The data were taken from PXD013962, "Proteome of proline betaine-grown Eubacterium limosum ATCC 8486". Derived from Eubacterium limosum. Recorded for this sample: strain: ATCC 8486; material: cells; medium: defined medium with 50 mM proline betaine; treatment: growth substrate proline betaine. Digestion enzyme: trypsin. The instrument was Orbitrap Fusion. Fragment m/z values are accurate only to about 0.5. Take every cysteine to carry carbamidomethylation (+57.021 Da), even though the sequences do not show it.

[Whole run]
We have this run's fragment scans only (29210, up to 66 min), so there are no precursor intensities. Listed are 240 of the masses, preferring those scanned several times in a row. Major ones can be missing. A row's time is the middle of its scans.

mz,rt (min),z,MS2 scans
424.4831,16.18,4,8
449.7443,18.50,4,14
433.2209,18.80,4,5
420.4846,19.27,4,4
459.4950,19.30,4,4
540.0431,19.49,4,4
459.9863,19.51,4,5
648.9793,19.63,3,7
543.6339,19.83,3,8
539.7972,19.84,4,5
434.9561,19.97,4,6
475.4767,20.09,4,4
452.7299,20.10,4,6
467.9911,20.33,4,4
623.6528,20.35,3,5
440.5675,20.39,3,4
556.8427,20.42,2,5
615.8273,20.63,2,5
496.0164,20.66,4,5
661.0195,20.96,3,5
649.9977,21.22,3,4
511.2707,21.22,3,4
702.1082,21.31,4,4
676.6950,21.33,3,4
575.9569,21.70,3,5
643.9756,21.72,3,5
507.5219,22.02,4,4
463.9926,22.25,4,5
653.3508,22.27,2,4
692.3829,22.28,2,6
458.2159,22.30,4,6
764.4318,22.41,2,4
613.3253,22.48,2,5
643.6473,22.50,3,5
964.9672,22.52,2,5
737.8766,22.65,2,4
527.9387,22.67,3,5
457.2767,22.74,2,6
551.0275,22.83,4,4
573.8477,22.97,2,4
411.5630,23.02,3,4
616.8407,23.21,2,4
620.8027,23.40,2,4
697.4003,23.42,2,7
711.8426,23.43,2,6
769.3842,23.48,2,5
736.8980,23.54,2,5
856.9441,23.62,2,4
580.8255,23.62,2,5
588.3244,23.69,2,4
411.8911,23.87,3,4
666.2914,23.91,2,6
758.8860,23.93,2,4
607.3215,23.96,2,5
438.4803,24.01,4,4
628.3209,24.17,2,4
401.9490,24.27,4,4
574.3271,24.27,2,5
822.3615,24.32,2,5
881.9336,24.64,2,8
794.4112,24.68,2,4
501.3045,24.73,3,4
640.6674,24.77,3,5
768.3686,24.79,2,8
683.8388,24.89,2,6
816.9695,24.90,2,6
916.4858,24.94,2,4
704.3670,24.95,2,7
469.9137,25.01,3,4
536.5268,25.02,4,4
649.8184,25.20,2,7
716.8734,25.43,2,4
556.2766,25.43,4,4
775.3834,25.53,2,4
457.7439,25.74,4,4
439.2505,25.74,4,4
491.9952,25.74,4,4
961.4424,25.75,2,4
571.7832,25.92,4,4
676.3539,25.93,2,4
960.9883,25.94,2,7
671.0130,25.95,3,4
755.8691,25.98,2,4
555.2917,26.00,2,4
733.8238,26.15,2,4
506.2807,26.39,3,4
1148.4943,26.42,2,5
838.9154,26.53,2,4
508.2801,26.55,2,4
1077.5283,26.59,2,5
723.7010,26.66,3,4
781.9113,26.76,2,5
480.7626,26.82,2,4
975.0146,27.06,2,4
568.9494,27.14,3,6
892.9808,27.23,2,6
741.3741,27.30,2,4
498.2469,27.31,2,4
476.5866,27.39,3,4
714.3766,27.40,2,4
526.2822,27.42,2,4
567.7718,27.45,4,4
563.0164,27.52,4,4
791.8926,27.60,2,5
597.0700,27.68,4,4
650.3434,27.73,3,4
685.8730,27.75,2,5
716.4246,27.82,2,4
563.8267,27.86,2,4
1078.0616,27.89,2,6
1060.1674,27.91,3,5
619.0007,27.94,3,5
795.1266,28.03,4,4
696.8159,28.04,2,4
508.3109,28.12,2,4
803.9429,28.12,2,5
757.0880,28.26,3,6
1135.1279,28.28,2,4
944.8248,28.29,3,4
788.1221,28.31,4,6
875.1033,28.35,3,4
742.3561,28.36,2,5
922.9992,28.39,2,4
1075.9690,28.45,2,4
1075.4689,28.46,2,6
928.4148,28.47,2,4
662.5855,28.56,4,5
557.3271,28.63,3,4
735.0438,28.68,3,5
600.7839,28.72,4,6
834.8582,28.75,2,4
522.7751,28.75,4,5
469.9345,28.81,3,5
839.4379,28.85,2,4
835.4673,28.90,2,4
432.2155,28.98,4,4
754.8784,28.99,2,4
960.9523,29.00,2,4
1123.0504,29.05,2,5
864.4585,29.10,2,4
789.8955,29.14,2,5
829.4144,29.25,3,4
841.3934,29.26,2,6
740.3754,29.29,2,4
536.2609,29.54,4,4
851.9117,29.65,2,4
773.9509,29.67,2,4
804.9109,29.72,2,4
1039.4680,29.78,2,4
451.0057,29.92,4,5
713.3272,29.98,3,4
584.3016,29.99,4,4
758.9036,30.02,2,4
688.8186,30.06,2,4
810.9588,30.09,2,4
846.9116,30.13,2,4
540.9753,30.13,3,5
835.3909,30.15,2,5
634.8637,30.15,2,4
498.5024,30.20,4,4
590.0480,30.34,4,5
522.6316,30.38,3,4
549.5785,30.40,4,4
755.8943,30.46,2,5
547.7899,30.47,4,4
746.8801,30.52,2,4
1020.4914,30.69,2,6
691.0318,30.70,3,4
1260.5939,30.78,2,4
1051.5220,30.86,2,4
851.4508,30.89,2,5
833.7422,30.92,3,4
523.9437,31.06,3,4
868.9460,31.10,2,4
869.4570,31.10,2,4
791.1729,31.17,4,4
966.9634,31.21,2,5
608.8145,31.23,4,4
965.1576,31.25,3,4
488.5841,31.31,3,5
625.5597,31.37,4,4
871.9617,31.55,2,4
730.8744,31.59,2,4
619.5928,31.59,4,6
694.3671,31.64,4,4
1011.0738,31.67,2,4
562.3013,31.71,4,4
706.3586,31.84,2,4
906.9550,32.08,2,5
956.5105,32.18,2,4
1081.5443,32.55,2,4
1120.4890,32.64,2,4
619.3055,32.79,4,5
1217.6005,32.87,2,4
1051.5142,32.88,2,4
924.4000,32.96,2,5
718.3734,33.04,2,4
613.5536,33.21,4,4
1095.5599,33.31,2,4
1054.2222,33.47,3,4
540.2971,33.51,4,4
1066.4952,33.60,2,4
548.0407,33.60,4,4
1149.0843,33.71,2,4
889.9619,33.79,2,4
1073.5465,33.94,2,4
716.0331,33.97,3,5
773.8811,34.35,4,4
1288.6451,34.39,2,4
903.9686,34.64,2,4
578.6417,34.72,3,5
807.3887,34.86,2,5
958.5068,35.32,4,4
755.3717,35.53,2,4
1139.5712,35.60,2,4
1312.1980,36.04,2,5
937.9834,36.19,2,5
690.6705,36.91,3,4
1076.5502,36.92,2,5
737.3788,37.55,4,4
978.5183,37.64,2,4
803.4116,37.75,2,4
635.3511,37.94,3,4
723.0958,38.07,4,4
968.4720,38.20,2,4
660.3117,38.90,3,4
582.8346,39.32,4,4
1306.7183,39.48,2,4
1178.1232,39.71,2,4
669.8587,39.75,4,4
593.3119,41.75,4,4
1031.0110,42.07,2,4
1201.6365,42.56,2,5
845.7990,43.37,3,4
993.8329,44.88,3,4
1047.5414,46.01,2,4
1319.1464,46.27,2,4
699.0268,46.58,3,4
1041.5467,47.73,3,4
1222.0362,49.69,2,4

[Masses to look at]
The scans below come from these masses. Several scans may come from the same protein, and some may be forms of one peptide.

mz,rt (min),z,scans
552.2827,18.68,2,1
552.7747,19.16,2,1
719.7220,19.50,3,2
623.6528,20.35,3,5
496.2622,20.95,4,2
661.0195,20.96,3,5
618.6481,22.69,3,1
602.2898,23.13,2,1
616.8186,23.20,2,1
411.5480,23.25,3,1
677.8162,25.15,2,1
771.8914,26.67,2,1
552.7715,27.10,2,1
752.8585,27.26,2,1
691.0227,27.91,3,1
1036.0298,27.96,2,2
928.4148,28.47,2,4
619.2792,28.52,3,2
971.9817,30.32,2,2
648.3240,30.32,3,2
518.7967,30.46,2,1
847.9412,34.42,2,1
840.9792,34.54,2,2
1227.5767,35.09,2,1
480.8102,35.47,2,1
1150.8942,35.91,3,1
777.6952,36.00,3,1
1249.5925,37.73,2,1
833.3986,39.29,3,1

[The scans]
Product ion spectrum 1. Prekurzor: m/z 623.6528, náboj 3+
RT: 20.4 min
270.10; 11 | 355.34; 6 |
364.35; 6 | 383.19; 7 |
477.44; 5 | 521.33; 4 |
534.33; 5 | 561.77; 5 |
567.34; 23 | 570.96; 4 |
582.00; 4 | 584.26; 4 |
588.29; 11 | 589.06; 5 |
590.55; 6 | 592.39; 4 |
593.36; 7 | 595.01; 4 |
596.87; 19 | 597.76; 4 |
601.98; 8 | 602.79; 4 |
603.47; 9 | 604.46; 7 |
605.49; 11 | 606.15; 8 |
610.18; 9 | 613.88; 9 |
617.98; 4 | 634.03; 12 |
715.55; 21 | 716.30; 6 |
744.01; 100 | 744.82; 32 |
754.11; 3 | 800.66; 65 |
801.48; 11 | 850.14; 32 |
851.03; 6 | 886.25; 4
Assigned peaks:
- y4, 521.33
- y5, 592.39
- y11++, 605.49
- y12++, 634.03
- y13++, 715.55
- y14++, 744.01
- y16++, 850.14
- y16+++, 567.34
- b3, 270.10
- b4, 383.19
- b6, 603.47
- b12++, 570.96
- y15++ or y7, 800.66
Interpretation: VAVIGYGSQGHAHALNM(ox)K (confident, 99%)

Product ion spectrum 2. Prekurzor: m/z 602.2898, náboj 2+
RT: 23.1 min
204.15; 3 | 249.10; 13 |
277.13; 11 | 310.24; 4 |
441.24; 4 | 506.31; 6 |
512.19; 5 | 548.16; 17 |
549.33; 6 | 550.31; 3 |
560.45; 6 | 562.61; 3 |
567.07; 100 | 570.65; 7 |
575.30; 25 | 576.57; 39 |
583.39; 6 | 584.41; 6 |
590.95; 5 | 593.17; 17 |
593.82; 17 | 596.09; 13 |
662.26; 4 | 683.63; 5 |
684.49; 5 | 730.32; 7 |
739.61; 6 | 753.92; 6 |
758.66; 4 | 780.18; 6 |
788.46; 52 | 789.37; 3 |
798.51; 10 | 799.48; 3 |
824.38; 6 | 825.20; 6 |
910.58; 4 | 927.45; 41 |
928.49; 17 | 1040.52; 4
Assigned peaks:
- y2, 310.24
- y3, 441.24
- y4, 512.19
- y5, 583.39
- y7, 798.51
- y8, 927.45
- b2, 277.13
- y8-NH3, 910.58
- a2, 249.10
- prec-H2O++, 593.17
- y7 iso1, 799.48
- y8 iso1, 928.49
Interpretation: YLENTAAMYK (confident, 99%)

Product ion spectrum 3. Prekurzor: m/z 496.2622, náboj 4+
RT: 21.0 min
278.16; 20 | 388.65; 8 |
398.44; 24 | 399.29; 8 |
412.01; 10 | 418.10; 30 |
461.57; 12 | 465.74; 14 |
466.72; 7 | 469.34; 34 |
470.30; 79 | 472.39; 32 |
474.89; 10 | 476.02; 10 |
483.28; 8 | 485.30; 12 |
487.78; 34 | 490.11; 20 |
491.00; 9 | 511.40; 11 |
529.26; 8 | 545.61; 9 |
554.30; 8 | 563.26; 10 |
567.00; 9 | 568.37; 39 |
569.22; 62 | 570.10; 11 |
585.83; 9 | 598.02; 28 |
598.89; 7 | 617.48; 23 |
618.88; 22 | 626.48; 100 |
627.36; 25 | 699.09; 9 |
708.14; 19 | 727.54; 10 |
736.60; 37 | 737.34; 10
Assigned peaks:
- y2, 278.16
- y10++, 554.30
- y11++, 598.02
- y12++, 626.48
- y13++, 708.14
- y13+++, 472.39
- y14++, 736.60
- y18+++, 618.88
- b4, 398.44
- b5, 511.40
- b6, 568.37
- b14+++, 469.34
- b17+++, 569.22
- b4 iso1, 399.29
Interpretation: KVAVIGYGSQGHAHALN(deam)MK (leaning, 80%); or KVAVIGYGSQ(deam)GHAHALNMK (doubtful, 10%)
These differ only in where the modification sits.

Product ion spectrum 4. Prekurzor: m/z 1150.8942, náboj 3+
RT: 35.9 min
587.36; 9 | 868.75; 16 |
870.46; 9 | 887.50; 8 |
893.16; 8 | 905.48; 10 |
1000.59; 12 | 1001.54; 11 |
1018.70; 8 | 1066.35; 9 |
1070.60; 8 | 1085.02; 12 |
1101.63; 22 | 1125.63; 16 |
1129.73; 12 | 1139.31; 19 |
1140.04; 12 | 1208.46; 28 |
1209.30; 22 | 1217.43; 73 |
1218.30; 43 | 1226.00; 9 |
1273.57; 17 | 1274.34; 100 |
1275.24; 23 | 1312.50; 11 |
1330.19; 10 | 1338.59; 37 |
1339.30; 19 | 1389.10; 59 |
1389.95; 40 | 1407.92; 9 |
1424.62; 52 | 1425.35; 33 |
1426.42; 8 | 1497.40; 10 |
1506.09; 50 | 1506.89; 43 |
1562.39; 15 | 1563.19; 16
Assigned peaks:
- y9, 1070.60
- y15++, 868.75
- y22++, 1273.57
- y23++, 1338.59
- y24++, 1389.10
- y25++, 1424.62
- y26++, 1506.09
- y27++, 1562.39
- b8, 905.48
- b9, 1018.70
- b5-NH3, 587.36
- b9-H2O, 1000.59
- y10 or y21++, 1217.43
Interpretation: QAQIYATEIEPNLEDGNYLAFAHGFNIHFK (fairly confident, 90%)

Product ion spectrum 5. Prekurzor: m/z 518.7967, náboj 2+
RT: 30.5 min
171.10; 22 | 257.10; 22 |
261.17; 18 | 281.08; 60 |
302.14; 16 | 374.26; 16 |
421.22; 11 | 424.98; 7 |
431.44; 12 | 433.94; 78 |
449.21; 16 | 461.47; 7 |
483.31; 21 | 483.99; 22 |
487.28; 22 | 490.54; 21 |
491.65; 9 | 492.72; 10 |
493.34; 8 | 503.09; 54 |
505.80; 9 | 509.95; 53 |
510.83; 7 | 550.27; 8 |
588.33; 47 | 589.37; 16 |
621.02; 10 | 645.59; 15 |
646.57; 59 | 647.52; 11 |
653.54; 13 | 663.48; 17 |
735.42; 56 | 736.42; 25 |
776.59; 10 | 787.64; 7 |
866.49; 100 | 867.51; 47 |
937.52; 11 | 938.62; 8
Assigned peaks:
- y2, 261.17
- y3, 374.26
- y4, 487.28
- y5, 588.33
- y6, 735.42
- y7, 866.49
- y7++, 433.94
- y8, 937.52
- b2, 171.10
- b3, 302.14
- b4, 449.21
- b5, 550.27
- b6, 663.48
- y7-H2O++, 424.98
- a4, 421.22
- prec-H2O++, 509.95
- y5 iso1, 589.37
- y6 iso1, 736.42
- y7 iso1, 867.51
- y8 iso1, 938.62
Interpretation: VAMFTILNK (confident, 99%)

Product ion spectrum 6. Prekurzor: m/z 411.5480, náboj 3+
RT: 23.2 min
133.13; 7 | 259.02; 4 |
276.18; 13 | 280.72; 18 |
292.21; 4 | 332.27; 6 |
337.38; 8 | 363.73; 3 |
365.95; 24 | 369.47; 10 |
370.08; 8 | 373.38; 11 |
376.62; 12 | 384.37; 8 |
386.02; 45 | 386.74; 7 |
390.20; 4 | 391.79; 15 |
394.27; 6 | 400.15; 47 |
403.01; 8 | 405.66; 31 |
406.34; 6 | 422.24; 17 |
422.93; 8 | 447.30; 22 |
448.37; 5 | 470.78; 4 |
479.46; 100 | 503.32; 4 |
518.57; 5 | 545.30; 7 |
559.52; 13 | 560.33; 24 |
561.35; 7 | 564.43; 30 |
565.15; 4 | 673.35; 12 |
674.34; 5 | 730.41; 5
Assigned peaks:
- y3, 332.27
- y4, 447.30
- y7, 730.41
- y7++, 365.95
- y8++, 422.24
- y9++, 479.46
- y10++, 559.52
- y10+++, 373.38
- b2, 276.18
- b3, 390.20
- b4, 503.32
- y5++ or b5++, 280.72
- y6++ or b6++, 337.38
- y5 or b5, 560.33
- b6 or y6, 673.35
- prec-H2O+++, 405.66
- y4 iso1, 448.37
Interpretation: DCNLGLLDGKK (confident, 99%)

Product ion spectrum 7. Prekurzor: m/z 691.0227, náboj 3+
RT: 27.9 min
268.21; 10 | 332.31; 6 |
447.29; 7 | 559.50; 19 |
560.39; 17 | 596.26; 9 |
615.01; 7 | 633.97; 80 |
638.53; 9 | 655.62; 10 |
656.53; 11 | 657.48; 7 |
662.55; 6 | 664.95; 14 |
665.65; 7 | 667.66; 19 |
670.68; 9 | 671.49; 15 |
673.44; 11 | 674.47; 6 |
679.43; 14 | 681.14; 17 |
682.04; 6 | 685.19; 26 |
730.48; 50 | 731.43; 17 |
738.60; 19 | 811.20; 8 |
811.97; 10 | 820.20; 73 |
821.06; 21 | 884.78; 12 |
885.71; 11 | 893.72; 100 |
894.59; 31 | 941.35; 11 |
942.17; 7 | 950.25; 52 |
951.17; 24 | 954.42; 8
Compared with scan 6, this peptide measures about 838.42 Da heavier. Shared peaks include that scan's y3, y4, y7 and y10++.
Assigned peaks:
- y3, 332.31
- y4, 447.29
- y6, 673.44
- y7, 730.48
- y10++, 559.50
- y12++, 681.14
- y13++, 738.60
- y14++, 820.20
- y15++, 893.72
- y16++, 950.25
- y16+++, 633.97
- y17+++, 667.66
- b5, 596.26
- b8, 954.42
- b10++, 615.01
- b11++, 671.49
- b3-H2O, 268.21
- b11-H2O++, 662.55
- prec-H2O+++, 685.19
- y6 iso1, 674.47
- y7 iso1, 731.43
Interpretation: ATLFYDKDCNLGLLDGKK (confident, 99%)

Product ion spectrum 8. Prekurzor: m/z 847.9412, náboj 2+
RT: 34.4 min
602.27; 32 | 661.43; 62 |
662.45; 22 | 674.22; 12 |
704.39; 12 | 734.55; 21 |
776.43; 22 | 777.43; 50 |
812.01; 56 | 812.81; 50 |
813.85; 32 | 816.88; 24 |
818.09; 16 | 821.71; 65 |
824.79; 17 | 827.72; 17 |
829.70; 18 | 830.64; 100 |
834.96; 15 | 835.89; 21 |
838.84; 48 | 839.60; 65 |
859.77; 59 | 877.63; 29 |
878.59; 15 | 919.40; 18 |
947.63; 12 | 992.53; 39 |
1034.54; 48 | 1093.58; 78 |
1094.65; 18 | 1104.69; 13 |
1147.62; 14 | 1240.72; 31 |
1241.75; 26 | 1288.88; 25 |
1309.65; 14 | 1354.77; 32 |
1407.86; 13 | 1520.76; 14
Assigned peaks:
- y5, 661.43
- y6, 776.43
- y7, 877.63
- y8, 992.53
- y9, 1093.58
- y10, 1240.72
- y11, 1354.77
- y12++, 734.55
- b5, 602.27
- b8, 919.40
- b9, 1034.54
- b12, 1407.86
- b13, 1520.76
- prec-H2O++, 838.84
- y5 iso1, 662.45
- y7 iso1, 878.59
- y9 iso1, 1094.65
- y10 iso1, 1241.75
Interpretation: INLNFTDTDPYLLR (confident, 99%)

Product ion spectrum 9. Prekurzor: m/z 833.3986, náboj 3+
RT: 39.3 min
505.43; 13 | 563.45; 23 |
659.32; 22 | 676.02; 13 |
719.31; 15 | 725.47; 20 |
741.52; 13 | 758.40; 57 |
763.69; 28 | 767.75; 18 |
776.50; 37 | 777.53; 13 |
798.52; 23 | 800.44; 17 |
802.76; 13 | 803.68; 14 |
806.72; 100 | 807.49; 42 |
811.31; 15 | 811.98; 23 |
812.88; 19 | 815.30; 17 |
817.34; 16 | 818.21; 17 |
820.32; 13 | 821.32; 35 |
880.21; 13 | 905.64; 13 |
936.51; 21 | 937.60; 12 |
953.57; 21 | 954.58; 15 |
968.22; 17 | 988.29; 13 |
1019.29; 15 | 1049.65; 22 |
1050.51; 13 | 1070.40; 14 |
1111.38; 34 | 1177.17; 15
Assigned peaks:
- y5, 563.45
- y7, 719.31
- y8, 776.50
- y9, 936.51
- y10, 1049.65
- y15++, 767.75
- y20++, 1070.40
- b7, 818.21
- b12++, 676.02
- b13++, 725.47
- b19++, 1019.29
- b21++, 1111.38
- b7-H2O, 800.44
- y15-H2O++ or y8-H2O, 758.40
- y8 iso1, 777.53
- y9 iso1, 937.60
- y10 iso1, 1050.51
Interpretation: EETETDLFGEQAVLCGGVTALMK (fairly confident, 90%)

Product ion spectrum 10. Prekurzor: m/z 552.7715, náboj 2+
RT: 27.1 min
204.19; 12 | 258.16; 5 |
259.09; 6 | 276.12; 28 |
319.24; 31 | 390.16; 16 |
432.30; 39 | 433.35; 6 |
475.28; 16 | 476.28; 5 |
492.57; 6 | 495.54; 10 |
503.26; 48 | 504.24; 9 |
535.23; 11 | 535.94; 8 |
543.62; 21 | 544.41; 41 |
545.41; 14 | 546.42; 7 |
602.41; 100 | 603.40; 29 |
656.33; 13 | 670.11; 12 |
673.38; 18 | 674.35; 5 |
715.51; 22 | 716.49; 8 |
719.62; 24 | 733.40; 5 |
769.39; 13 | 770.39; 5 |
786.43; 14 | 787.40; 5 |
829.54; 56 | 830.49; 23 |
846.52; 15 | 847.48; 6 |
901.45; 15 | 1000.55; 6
Against scan 6, this peptide measures about 128.09 Da lighter. The peaks in common include scan 6's b2, b3 and b4. Moved by the same mass, divided by the ion's charge: scan 6's y3 to 204.19 (y2 here), y4 to 319.24 (y3 here), y7 to 602.41 (y6 here), y10++ to 495.54 (y9++ here).
Assigned peaks:
- y2, 204.19
- y3, 319.24
- y4, 432.30
- y5, 545.41
- y6, 602.41
- y7, 715.51
- y8, 829.54
- y9++, 495.54
- b2, 276.12
- b3, 390.16
- b4, 503.26
- b6, 673.38
- b7, 786.43
- b8, 901.45
- b2-H2O, 258.16
- b2-NH3, 259.09
- b6-NH3, 656.33
- b7-NH3, 769.39
- a4, 475.28
- y4 iso1, 433.35
- b4 iso1, 504.24
- y6 iso1, 603.40
- b6 iso1, 674.35
- y7 iso1, 716.49
- b7-NH3 iso1, 770.39
- b7 iso1, 787.40
- y8 iso1, 830.49
Interpretation: DCNLGLLDGK (confident, 99%)

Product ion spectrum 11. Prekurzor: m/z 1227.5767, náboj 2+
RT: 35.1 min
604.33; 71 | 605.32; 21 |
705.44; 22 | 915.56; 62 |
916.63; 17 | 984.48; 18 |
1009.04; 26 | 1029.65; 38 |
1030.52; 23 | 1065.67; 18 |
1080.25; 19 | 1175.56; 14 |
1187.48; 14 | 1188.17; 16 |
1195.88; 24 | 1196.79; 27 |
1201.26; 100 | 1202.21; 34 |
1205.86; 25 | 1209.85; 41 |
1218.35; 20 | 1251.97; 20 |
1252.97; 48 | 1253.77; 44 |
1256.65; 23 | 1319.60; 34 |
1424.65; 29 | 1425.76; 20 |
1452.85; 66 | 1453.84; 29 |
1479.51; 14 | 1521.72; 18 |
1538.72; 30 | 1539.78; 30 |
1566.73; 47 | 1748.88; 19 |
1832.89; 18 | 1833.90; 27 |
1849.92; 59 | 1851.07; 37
Assigned peaks:
- y6, 604.33
- y7, 705.44
- y9, 915.56
- y10, 1029.65
- y12, 1256.65
- y14, 1452.85
- y15, 1566.73
- y20++, 1080.25
- b12, 1424.65
- b13, 1538.72
- b15, 1748.88
- b16, 1849.92
- b8-NH3, 984.48
- b13-NH3, 1521.72
- b16-NH3, 1832.89
- prec-H2O++, 1218.35
- y6 iso1, 605.32
- y9 iso1, 916.63
- y10 iso1, 1030.52
- b12 iso1, 1425.76
- y14 iso1, 1453.84
- b13 iso1, 1539.78
- b16 iso1, 1851.07
Interpretation: YMGWYDANPVNLNPLTPSDSAK as its M+1 isotope (fairly confident, 90%)

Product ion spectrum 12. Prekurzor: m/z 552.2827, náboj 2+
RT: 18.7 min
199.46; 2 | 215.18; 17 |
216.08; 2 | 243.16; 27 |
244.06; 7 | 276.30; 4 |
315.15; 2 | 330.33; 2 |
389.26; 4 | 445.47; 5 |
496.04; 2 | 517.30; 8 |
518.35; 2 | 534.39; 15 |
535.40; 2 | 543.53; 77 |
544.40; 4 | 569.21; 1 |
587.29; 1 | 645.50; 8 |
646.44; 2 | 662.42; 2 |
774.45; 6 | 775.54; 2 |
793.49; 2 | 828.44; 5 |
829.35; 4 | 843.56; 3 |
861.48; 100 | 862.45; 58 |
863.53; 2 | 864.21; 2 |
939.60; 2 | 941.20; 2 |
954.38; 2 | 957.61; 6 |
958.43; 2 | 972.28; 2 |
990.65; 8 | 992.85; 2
Assigned peaks:
- y2, 276.30
- y3, 389.26
- y4, 517.30
- y5, 645.50
- y6, 774.45
- y7, 861.48
- y8, 990.65
- b2, 243.16
- b3, 330.33
- b5, 587.29
- b7, 828.44
- b8, 957.61
- y7-H2O, 843.56
- b8-H2O, 939.60
- a2, 215.18
- prec-H2O++, 543.53
- y4 iso1, 518.35
- y5 iso1, 646.44
- y6 iso1, 775.54
- y7 iso1, 862.45
- b8 iso1, 958.43
Interpretation: IESEQQLEK (confident, 99%)

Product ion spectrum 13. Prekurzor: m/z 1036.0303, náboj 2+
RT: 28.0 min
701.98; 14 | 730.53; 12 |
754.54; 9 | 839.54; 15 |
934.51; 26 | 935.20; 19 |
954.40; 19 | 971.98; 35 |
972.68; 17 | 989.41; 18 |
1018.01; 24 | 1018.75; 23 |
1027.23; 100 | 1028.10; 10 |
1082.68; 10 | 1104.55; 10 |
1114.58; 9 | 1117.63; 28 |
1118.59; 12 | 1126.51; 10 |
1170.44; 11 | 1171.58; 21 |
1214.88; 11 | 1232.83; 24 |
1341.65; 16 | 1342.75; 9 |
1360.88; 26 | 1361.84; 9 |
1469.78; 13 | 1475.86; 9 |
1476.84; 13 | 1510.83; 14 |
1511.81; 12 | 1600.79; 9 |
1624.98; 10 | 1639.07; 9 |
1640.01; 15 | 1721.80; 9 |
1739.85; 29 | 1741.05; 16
Compared with scan 6, the neutral mass is about 838.42 Da heavier. The peaks in common include that scan's y7. Moved by the same mass: scan 6's b2 to 1114.58 (b9 here), b4 to 1341.65 (b11 here).
Assigned peaks:
- y7, 730.53
- y10, 1117.63
- y11, 1232.83
- y12, 1360.88
- y13, 1475.86
- y14, 1639.07
- b7, 839.54
- b8, 954.40
- b9, 1114.58
- b11, 1341.65
- b14, 1624.98
- b15, 1739.85
- b15-H2O, 1721.80
- prec-H2O++, 1027.23
- y10 iso1, 1118.59
- b11 iso1, 1342.75
- y12 iso1, 1361.84
Interpretation: ATLFYDKDCNLGLLDGKK (confident, 99%)

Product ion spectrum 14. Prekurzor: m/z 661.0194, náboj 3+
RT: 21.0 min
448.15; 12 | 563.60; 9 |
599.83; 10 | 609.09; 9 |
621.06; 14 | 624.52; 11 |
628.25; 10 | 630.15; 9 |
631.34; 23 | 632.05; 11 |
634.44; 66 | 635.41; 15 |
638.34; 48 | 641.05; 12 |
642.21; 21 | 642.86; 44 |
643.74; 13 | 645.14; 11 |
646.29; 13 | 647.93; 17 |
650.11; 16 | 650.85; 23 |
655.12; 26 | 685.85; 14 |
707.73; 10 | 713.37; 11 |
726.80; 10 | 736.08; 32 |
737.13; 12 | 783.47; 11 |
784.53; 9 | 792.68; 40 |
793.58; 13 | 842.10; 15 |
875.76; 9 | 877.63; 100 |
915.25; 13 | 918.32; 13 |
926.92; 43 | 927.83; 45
Assigned peaks:
- y6, 713.37
- y13++, 707.73
- y14++, 736.08
- y15++, 792.68
- y16++, 842.10
- y17++, 877.63
- y18++, 926.92
- prec-H2O+++, 655.12
Interpretation: KVAVIGYGSQGHAHALNMK (confident, 99%)

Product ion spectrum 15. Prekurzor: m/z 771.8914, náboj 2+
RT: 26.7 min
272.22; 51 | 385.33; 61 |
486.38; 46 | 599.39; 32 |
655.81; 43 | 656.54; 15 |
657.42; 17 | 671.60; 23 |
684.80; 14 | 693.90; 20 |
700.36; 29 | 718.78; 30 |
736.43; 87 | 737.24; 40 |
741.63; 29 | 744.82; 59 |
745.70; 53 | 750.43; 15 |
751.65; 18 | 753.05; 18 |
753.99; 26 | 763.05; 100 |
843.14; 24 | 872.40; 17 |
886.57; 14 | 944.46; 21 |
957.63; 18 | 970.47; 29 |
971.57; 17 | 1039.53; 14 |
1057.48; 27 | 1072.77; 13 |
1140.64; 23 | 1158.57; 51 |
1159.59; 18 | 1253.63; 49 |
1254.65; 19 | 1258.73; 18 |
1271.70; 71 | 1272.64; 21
Assigned peaks:
- y2, 272.22
- y3, 385.33
- y4, 486.38
- y5, 599.39
- y6, 700.36
- y8, 886.57
- y9, 957.63
- y10, 1072.77
- y12, 1258.73
- y13++, 693.90
- b7, 657.42
- b10, 944.46
- b11, 1057.48
- b12, 1158.57
- b13, 1271.70
- b11-H2O, 1039.53
- b12-H2O, 1140.64
- b13-H2O, 1253.63
- prec-H2O++, 763.05
- b12 iso1, 1159.59
- b13 iso1, 1272.64
Interpretation: GVQADDADATLTLPR (confident, 99%)

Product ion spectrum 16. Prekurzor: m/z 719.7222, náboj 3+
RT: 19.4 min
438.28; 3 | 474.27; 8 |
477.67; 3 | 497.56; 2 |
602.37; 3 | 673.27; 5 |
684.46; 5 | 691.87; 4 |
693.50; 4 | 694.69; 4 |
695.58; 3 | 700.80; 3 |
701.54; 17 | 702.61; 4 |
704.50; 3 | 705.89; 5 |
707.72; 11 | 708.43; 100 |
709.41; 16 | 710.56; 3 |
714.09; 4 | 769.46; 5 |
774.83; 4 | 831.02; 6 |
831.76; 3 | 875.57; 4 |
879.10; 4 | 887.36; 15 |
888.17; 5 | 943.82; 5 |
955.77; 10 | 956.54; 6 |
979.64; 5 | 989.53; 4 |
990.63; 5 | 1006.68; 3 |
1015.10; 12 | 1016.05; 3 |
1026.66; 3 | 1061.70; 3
Assigned peaks: none
Interpretation: none found

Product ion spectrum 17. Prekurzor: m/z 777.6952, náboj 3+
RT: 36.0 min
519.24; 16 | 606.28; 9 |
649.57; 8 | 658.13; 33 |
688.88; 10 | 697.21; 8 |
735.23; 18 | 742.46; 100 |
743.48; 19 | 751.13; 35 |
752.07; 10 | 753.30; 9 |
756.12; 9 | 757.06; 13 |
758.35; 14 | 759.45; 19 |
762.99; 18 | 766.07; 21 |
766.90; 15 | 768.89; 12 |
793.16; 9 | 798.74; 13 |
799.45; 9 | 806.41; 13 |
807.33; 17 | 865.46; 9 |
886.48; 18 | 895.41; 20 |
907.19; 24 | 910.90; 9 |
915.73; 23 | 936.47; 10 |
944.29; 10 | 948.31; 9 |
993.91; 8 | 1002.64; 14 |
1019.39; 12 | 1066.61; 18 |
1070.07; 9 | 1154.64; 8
Assigned peaks:
- y4, 519.24
- y5, 606.28
- y6, 735.23
- y7, 806.41
- y10, 1154.64
- y13++, 762.99
- y17++, 948.31
- b7, 807.33
- b8, 936.47
- b16++, 907.19
- b19-H2O++, 1070.07
Interpretation: YLCADALEQLGYQAESGTWR (fairly confident, 90%)

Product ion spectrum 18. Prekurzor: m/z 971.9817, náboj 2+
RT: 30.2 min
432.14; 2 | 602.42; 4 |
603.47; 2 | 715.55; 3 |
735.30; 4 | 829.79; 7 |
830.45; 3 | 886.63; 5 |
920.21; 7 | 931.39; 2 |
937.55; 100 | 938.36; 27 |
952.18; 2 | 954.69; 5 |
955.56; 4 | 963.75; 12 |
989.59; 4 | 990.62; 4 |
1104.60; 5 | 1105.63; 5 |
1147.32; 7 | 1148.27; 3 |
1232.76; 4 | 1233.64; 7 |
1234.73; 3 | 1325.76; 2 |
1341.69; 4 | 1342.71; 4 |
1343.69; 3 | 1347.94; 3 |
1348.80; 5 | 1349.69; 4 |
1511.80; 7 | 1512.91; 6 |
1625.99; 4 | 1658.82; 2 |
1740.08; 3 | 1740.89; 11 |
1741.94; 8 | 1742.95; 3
Relative to scan 13, this peptide measures about 128.10 Da lighter. The peaks in common include that scan's b11. Shifted by that mass: that scan's y7 to 602.42 (y6 here), y10 to 989.59 (y9 here), y11 to 1104.60 (y10 here), y12 to 1232.76 (y11 here).
Assigned peaks:
- y6, 602.42
- y7, 715.55
- y9, 989.59
- y10, 1104.60
- y11, 1232.76
- b11, 1341.69
- b13, 1511.80
- b8-NH3, 937.55
- b8-NH3 iso1, 938.36
- b13 iso1, 1512.91
Interpretation: ATLFYDKDCNLGLLDGK (confident, 99%)

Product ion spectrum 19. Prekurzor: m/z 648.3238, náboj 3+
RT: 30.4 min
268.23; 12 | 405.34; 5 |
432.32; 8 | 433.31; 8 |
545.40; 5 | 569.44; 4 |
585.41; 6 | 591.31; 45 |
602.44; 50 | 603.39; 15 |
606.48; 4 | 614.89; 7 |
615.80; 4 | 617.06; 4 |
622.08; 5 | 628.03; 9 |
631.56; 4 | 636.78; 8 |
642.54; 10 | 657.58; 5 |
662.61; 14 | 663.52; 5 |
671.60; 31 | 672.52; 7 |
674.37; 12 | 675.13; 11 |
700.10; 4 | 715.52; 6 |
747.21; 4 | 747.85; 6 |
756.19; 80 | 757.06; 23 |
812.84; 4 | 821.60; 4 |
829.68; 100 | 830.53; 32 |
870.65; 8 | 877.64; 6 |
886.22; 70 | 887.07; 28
Against scan 7, the neutral mass is about 128.10 Da lighter. Shared peaks include that scan's b10++ and b11++. Moved by the same mass, divided by the ion's charge: that scan's y6 to 545.40 (y5 here), y7 to 602.44 (y6 here), y12++ to 617.06 (y11++ here), y13++ to 674.37 (y12++ here), y14++ to 756.19 (y13++ here).
Assigned peaks:
- y4, 432.32
- y5, 545.40
- y6, 602.44
- y7, 715.52
- y11++, 617.06
- y12++, 674.37
- y13++, 756.19
- y15++, 886.22
- y15+++, 591.31
- b4, 433.31
- b10++, 614.89
- b11++, 671.60
- b12++, 700.10
- b15++, 870.65
- b3-H2O, 268.23
- b11-H2O++, 662.61
- a4, 405.34
- y14++ or y8, 829.68
- prec-H2O+++, 642.54
- y6 iso1, 603.39
Interpretation: ATLFYDKDCNLGLLDGK (confident, 99%)

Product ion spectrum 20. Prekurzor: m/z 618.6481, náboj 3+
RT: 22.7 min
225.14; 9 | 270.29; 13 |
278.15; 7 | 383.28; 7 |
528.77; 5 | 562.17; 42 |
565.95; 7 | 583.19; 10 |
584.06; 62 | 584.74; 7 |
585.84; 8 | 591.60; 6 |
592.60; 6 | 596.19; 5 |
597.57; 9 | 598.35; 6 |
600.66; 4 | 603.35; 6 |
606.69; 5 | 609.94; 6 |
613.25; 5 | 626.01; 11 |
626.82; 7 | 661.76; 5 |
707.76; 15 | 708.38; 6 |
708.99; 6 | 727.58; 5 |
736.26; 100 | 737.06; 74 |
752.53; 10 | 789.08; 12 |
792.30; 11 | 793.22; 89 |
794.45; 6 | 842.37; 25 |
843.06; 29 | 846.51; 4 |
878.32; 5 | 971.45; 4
Compared with scan 1, the neutral mass is about 15.01 Da lighter. Shared peaks include that scan's b3, b4 and b6. Moved by the same mass, divided by the ion's charge: scan 1's y11++ to 597.57, y13++ to 707.76, y14++ to 736.26, y16++ to 842.37, y16+++ to 562.17.
Assigned peaks:
- y2, 278.15
- y11++, 597.57
- y12++, 626.01
- y13++, 707.76
- y14++, 736.26
- y15++, 793.22
- y16++, 842.37
- y16+++, 562.17
- b3, 270.29
- b4, 383.28
- b6, 603.35
- b16++, 789.08
Interpretation: VAVIGYGSQGHAHALN(deam)MK (leaning, 75%); or VAVIGYGSQ(deam)GHAHALNMK (doubtful, 10%)
These differ only in where the modification sits.

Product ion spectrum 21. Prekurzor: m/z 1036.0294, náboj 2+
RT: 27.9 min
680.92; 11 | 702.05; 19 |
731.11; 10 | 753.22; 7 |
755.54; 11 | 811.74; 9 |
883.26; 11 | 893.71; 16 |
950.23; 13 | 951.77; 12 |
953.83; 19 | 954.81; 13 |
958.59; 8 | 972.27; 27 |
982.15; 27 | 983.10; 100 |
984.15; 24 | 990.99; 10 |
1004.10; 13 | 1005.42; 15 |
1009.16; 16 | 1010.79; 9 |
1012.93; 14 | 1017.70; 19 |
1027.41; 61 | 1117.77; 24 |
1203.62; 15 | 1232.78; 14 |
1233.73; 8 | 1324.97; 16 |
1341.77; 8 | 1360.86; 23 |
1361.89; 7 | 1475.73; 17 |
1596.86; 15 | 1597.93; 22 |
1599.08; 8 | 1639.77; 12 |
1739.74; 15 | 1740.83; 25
The same precursor as scan 13 and at about the same time. Shared peaks include that scan's b11, b15, y10, y11, y12 and y13.
Assigned peaks:
- y10, 1117.77
- y11, 1232.78
- y12, 1360.86
- y12++, 680.92
- y13, 1475.73
- y15++, 893.71
- y16++, 950.23
- b11, 1341.77
- b15, 1739.74
- prec-H2O++, 1027.41
- y11 iso1, 1233.73
- y12 iso1, 1361.89
Interpretation: ATLFYDKDCNLGLLDGKK (fairly confident, 90%)

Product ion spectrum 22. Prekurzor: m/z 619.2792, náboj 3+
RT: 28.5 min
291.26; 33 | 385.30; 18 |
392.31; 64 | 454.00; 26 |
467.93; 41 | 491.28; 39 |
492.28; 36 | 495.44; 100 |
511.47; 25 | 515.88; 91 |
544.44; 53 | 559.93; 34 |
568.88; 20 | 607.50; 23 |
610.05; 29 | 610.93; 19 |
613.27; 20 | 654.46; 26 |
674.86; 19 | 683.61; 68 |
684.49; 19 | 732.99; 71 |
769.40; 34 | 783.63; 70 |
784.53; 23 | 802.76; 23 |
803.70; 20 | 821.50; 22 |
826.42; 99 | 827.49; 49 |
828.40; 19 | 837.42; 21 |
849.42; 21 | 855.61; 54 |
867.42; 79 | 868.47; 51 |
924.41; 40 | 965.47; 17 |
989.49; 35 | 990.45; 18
Assigned peaks:
- y3, 291.26
- y4, 392.31
- y5, 491.28
- y6, 654.46
- y7, 769.40
- y7++, 385.30
- y8, 826.42
- y9, 989.49
- y9++, 495.44
- y10++, 559.93
- b8, 867.42
- b9++, 515.88
- b10++, 544.44
- b12++, 683.61
- b13++, 732.99
- b14++, 783.63
- b16++, 855.61
- b8-H2O, 849.42
- prec-H2O+++, 613.27
- y8 iso1, 827.49
- b8 iso1, 868.47
- y9 iso1, 990.45
Interpretation: YSISDTAEYGDYVTGSK (confident, 99%)

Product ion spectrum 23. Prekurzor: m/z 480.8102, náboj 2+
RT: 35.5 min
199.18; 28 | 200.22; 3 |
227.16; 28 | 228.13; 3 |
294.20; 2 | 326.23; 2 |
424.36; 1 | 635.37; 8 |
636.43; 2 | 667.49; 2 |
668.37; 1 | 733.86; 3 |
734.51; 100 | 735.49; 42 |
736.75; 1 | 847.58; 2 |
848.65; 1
Assigned peaks:
- y2, 294.20
- y5, 635.37
- y6, 734.51
- y7, 847.58
- b2, 227.16
- b3, 326.23
- b6, 667.49
- a2, 199.18
- y5 iso1, 636.43
- b6 iso1, 668.37
- y6 iso1, 735.49
- y7 iso1, 848.65
Interpretation: LIVDLIFK (confident, 99%)

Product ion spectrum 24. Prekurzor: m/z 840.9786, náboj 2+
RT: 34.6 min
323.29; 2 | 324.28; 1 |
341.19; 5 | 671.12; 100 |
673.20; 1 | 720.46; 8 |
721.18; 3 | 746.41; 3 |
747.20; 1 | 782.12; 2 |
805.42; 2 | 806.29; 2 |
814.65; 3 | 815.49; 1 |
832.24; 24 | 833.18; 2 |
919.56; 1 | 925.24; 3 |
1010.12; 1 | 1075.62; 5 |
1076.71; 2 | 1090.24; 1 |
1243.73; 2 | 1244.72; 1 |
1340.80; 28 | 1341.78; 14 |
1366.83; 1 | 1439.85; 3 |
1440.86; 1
Assigned peaks:
- y10, 1075.62
- y12, 1243.73
- y13, 1340.80
- y13++, 671.12
- y14, 1439.85
- y14++, 720.46
- b3, 341.19
- b13, 1366.83
- b3-H2O, 323.29
- prec-H2O++, 832.24
- y10 iso1, 1076.71
- y12 iso1, 1244.72
- y13 iso1, 1341.78
- y14 iso1, 1440.86
Interpretation: QIVPPAGVNVFMIAPK (fairly confident, 90%)

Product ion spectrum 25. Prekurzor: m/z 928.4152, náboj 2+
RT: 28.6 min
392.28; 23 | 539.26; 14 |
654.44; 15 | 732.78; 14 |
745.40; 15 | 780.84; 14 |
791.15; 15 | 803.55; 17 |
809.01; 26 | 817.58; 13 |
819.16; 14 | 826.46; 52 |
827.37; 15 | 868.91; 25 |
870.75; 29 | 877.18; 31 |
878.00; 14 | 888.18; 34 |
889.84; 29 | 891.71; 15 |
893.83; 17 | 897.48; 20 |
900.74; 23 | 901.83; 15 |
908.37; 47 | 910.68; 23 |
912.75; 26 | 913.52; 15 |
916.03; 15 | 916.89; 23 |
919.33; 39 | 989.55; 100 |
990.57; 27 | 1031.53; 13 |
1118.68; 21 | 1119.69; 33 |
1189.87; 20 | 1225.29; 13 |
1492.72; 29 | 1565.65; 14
The same neutral mass as scan 22, in a different charge state and at about the same time. The peaks in common include that scan's y4, y6, y8 and y9.
Assigned peaks:
- y4, 392.28
- y6, 654.44
- y8, 826.46
- y9, 989.55
- y10, 1118.68
- y14, 1492.72
- y15++, 803.55
- b14, 1565.65
- prec-H2O++, 919.33
- y8 iso1, 827.37
- y9 iso1, 990.57
Interpretation: YSISDTAEYGDYVTGSK (confident, 99%)

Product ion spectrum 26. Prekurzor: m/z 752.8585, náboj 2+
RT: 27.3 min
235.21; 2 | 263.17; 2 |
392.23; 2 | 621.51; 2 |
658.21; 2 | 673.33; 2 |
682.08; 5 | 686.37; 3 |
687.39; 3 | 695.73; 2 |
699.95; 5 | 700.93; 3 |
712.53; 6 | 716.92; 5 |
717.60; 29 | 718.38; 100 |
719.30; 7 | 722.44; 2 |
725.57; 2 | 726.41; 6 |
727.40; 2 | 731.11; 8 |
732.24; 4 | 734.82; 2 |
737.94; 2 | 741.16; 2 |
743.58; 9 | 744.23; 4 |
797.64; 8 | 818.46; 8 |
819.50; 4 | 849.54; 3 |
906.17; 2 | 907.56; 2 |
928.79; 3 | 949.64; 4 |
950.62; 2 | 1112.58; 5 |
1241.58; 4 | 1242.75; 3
Assigned peaks:
- y8, 818.46
- y9, 949.64
- y10, 1112.58
- y11, 1241.58
- b2, 263.17
- b3, 392.23
- b5, 686.37
- a2, 235.21
- prec-H2O++, 743.58
- y8 iso1, 819.50
- y9 iso1, 950.62
- y11 iso1, 1242.75
Interpretation: YVEYMGDTGEVLK as its M+1 isotope (leaning, 70%)

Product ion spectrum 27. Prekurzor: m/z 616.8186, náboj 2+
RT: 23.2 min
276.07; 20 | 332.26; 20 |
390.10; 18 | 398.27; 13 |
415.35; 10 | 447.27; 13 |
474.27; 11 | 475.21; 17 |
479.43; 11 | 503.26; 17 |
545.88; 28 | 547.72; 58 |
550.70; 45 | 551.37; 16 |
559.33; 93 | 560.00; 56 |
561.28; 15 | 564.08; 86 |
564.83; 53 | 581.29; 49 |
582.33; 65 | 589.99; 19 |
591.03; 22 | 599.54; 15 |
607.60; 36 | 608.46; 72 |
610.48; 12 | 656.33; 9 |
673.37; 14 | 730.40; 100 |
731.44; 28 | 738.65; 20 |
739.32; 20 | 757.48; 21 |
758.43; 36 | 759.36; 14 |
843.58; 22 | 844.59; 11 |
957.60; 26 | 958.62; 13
The same neutral mass as scan 6, at another charge and at about the same time. Recurring here: that scan's b2, b3, b4, y3, y4, y7, y9++ and y10++.
Assigned peaks:
- y3, 332.26
- y4, 447.27
- y7, 730.40
- y8, 843.58
- y9, 957.60
- y9++, 479.43
- y10++, 559.33
- b2, 276.07
- b3, 390.10
- b4, 503.26
- a4, 475.21
- b6-NH3 or y6-NH3, 656.33
- y6 or b6, 673.37
- prec-H2O++, 607.60
- y7 iso1, 731.44
- y8 iso1, 844.59
- y9 iso1, 958.62
Interpretation: DCNLGLLDGKK (confident, 99%)

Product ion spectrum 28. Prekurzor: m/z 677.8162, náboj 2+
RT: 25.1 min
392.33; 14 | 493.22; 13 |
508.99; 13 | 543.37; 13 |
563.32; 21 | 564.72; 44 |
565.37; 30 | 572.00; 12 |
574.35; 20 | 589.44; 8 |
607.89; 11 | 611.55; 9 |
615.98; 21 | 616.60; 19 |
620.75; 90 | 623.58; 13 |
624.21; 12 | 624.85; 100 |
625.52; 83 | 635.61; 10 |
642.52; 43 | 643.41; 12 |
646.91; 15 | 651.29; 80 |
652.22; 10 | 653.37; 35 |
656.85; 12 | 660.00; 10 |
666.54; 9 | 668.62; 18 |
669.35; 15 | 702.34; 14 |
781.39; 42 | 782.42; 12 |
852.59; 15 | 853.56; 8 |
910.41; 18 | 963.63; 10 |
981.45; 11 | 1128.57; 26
Assigned peaks:
- y3, 392.33
- y4, 493.22
- y5, 653.37
- y7, 781.39
- y8, 910.41
- y9, 981.45
- y10, 1128.57
- y10++, 564.72
- b5, 574.35
- b7, 702.34
- b9, 963.63
- y7 iso1, 782.42
Interpretation: LIFAEGACTGCR (confident, 99%)

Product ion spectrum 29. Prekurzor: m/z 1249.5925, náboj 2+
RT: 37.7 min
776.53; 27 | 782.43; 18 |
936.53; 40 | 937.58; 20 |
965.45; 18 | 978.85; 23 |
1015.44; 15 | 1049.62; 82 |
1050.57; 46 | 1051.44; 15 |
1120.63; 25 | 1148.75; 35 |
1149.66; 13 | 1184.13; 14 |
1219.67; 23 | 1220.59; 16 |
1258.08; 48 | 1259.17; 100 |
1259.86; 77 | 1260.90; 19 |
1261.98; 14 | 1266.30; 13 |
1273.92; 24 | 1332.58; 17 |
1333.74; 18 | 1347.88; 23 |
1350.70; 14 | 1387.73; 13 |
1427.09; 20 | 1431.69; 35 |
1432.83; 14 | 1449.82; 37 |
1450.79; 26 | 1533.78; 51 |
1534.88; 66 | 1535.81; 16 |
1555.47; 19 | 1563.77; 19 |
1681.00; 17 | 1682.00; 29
The same neutral mass as scan 9, at another charge, but 2 min earlier. Recurring here: that scan's y8, y9 and y10.
Assigned peaks:
- y8, 776.53
- y9, 936.53
- y10, 1049.62
- y11, 1148.75
- y12, 1219.67
- y13, 1347.88
- y15, 1533.78
- y16, 1681.00
- y21++, 1120.63
- b8, 965.45
- b12, 1350.70
- b13, 1449.82
- b12-H2O, 1332.58
- b12-NH3, 1333.74
- b13-H2O, 1431.69
- y10 iso1, 1050.57
- y11 iso1, 1149.66
- y12 iso1, 1220.59
- b13-H2O iso1, 1432.83
- b13 iso1, 1450.79
Interpretation: EETETDLFGEQAVLCGGVTALMK (fairly confident, 90%)

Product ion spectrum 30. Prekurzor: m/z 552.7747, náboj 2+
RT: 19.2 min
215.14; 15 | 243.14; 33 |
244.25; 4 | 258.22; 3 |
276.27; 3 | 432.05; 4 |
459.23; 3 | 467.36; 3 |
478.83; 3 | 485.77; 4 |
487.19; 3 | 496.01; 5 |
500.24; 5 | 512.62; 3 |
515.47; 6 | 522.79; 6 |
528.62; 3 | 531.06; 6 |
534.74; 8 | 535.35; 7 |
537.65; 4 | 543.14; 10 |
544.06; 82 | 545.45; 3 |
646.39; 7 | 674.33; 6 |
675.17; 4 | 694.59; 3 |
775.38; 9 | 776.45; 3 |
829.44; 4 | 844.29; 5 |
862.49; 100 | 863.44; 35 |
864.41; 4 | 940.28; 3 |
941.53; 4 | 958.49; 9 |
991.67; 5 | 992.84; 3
Assigned peaks:
- y2, 276.27
- y5, 646.39
- y6, 775.38
- y7, 862.49
- b2, 243.14
- b4, 459.23
- b7, 829.44
- b8, 958.49
- y2-H2O, 258.22
- y4-NH3, 500.24
- b8-NH3, 941.53
- a2, 215.14
- prec-H2O++, 544.06
- y6 iso1, 776.45
- y7 iso1, 863.44
Interpretation: IESEQ(deam)QLEK (tentative, 55%); or IESEQQ(deam)LEK (tentative, 40%)
These differ only in where the modification sits.

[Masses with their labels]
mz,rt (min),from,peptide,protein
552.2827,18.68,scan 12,IESEQQLEK,ilvC
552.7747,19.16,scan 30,IESEQ(deam)QLEK (site uncertain),ilvC
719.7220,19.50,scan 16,unknown,-
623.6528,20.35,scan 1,VAVIGYGSQGHAHALNM(ox)K,ilvC
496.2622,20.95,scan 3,KVAVIGYGSQGHAHALN(deam)MK (site uncertain),ilvC
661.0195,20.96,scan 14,KVAVIGYGSQGHAHALNMK,ilvC
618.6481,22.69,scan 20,VAVIGYGSQGHAHALN(deam)MK (site uncertain),ilvC
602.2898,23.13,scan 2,YLENTAAMYK,Alkyl sulfatase dimerization domain-containing protein (A0ABT5UND5)
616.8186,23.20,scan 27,DCNLGLLDGKK,ilvC
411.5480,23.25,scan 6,DCNLGLLDGKK,ilvC
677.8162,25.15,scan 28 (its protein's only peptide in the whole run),LIFAEGACTGCR,DUF362 domain-containing protein (A0ABT5USB1) (rests on one peptide)
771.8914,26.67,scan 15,GVQADDADATLTLPR,Alkyl sulfatase dimerization domain-containing protein (A0ABT5UND5)
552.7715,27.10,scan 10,DCNLGLLDGK,ilvC
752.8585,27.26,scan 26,YVEYMGDTGEVLK as its M+1 isotope (uncertain),"Alkyl sulfatase dimerization domain-containing protein (A0ABT5UND5), if the peptide is right"
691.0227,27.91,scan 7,ATLFYDKDCNLGLLDGKK,ilvC
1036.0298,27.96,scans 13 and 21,ATLFYDKDCNLGLLDGKK,ilvC
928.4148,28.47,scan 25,YSISDTAEYGDYVTGSK,ilvC
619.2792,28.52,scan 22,YSISDTAEYGDYVTGSK,ilvC
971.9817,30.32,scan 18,ATLFYDKDCNLGLLDGK,ilvC
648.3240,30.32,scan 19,ATLFYDKDCNLGLLDGK,ilvC
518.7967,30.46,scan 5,VAMFTILNK,Alkyl sulfatase dimerization domain-containing protein (A0ABT5UND5)
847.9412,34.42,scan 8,INLNFTDTDPYLLR,Alkyl sulfatase dimerization domain-containing protein (A0ABT5UND5)
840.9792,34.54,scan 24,QIVPPAGVNVFMIAPK,ilvC
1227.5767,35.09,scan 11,YMGWYDANPVNLNPLTPSDSAK as its M+1 isotope,Alkyl sulfatase dimerization domain-containing protein (A0ABT5UND5)
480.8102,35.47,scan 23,LIVDLIFK,ilvC
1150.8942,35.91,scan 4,QAQIYATEIEPNLEDGNYLAFAHGFNIHFK,ilvC
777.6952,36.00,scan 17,YLCADALEQLGYQAESGTWR,Alkyl sulfatase dimerization domain-containing protein (A0ABT5UND5)
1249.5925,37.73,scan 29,EETETDLFGEQAVLCGGVTALMK,ilvC
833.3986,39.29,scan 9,EETETDLFGEQAVLCGGVTALMK,ilvC

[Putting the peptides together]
- Scans 1, 3, 4, 6, 7, 9, 10, 12, 13, 14, 18, 19, 20, 21, 22, 23, 24, 25, 27, 29 and 30: 12 peptides of Ketol-acid reductoisomerase (NADP(+)) (ilvC, A0A0U3G7G1). These scans cover residues 2-37, 86-131, 186-208, 234-241, 249-265 and 308-316 of its 329 residues.
- Scans 2, 5, 8, 11, 15 and 17: 6 peptides of Alkyl sulfatase dimerization domain-containing protein (PTZ04_08395, A0ABT5UND5). These scans cover residues 369-378, 431-452, 499-518, 575-588 and 599-622 of its 659 residues. Scan 26 may belong here too.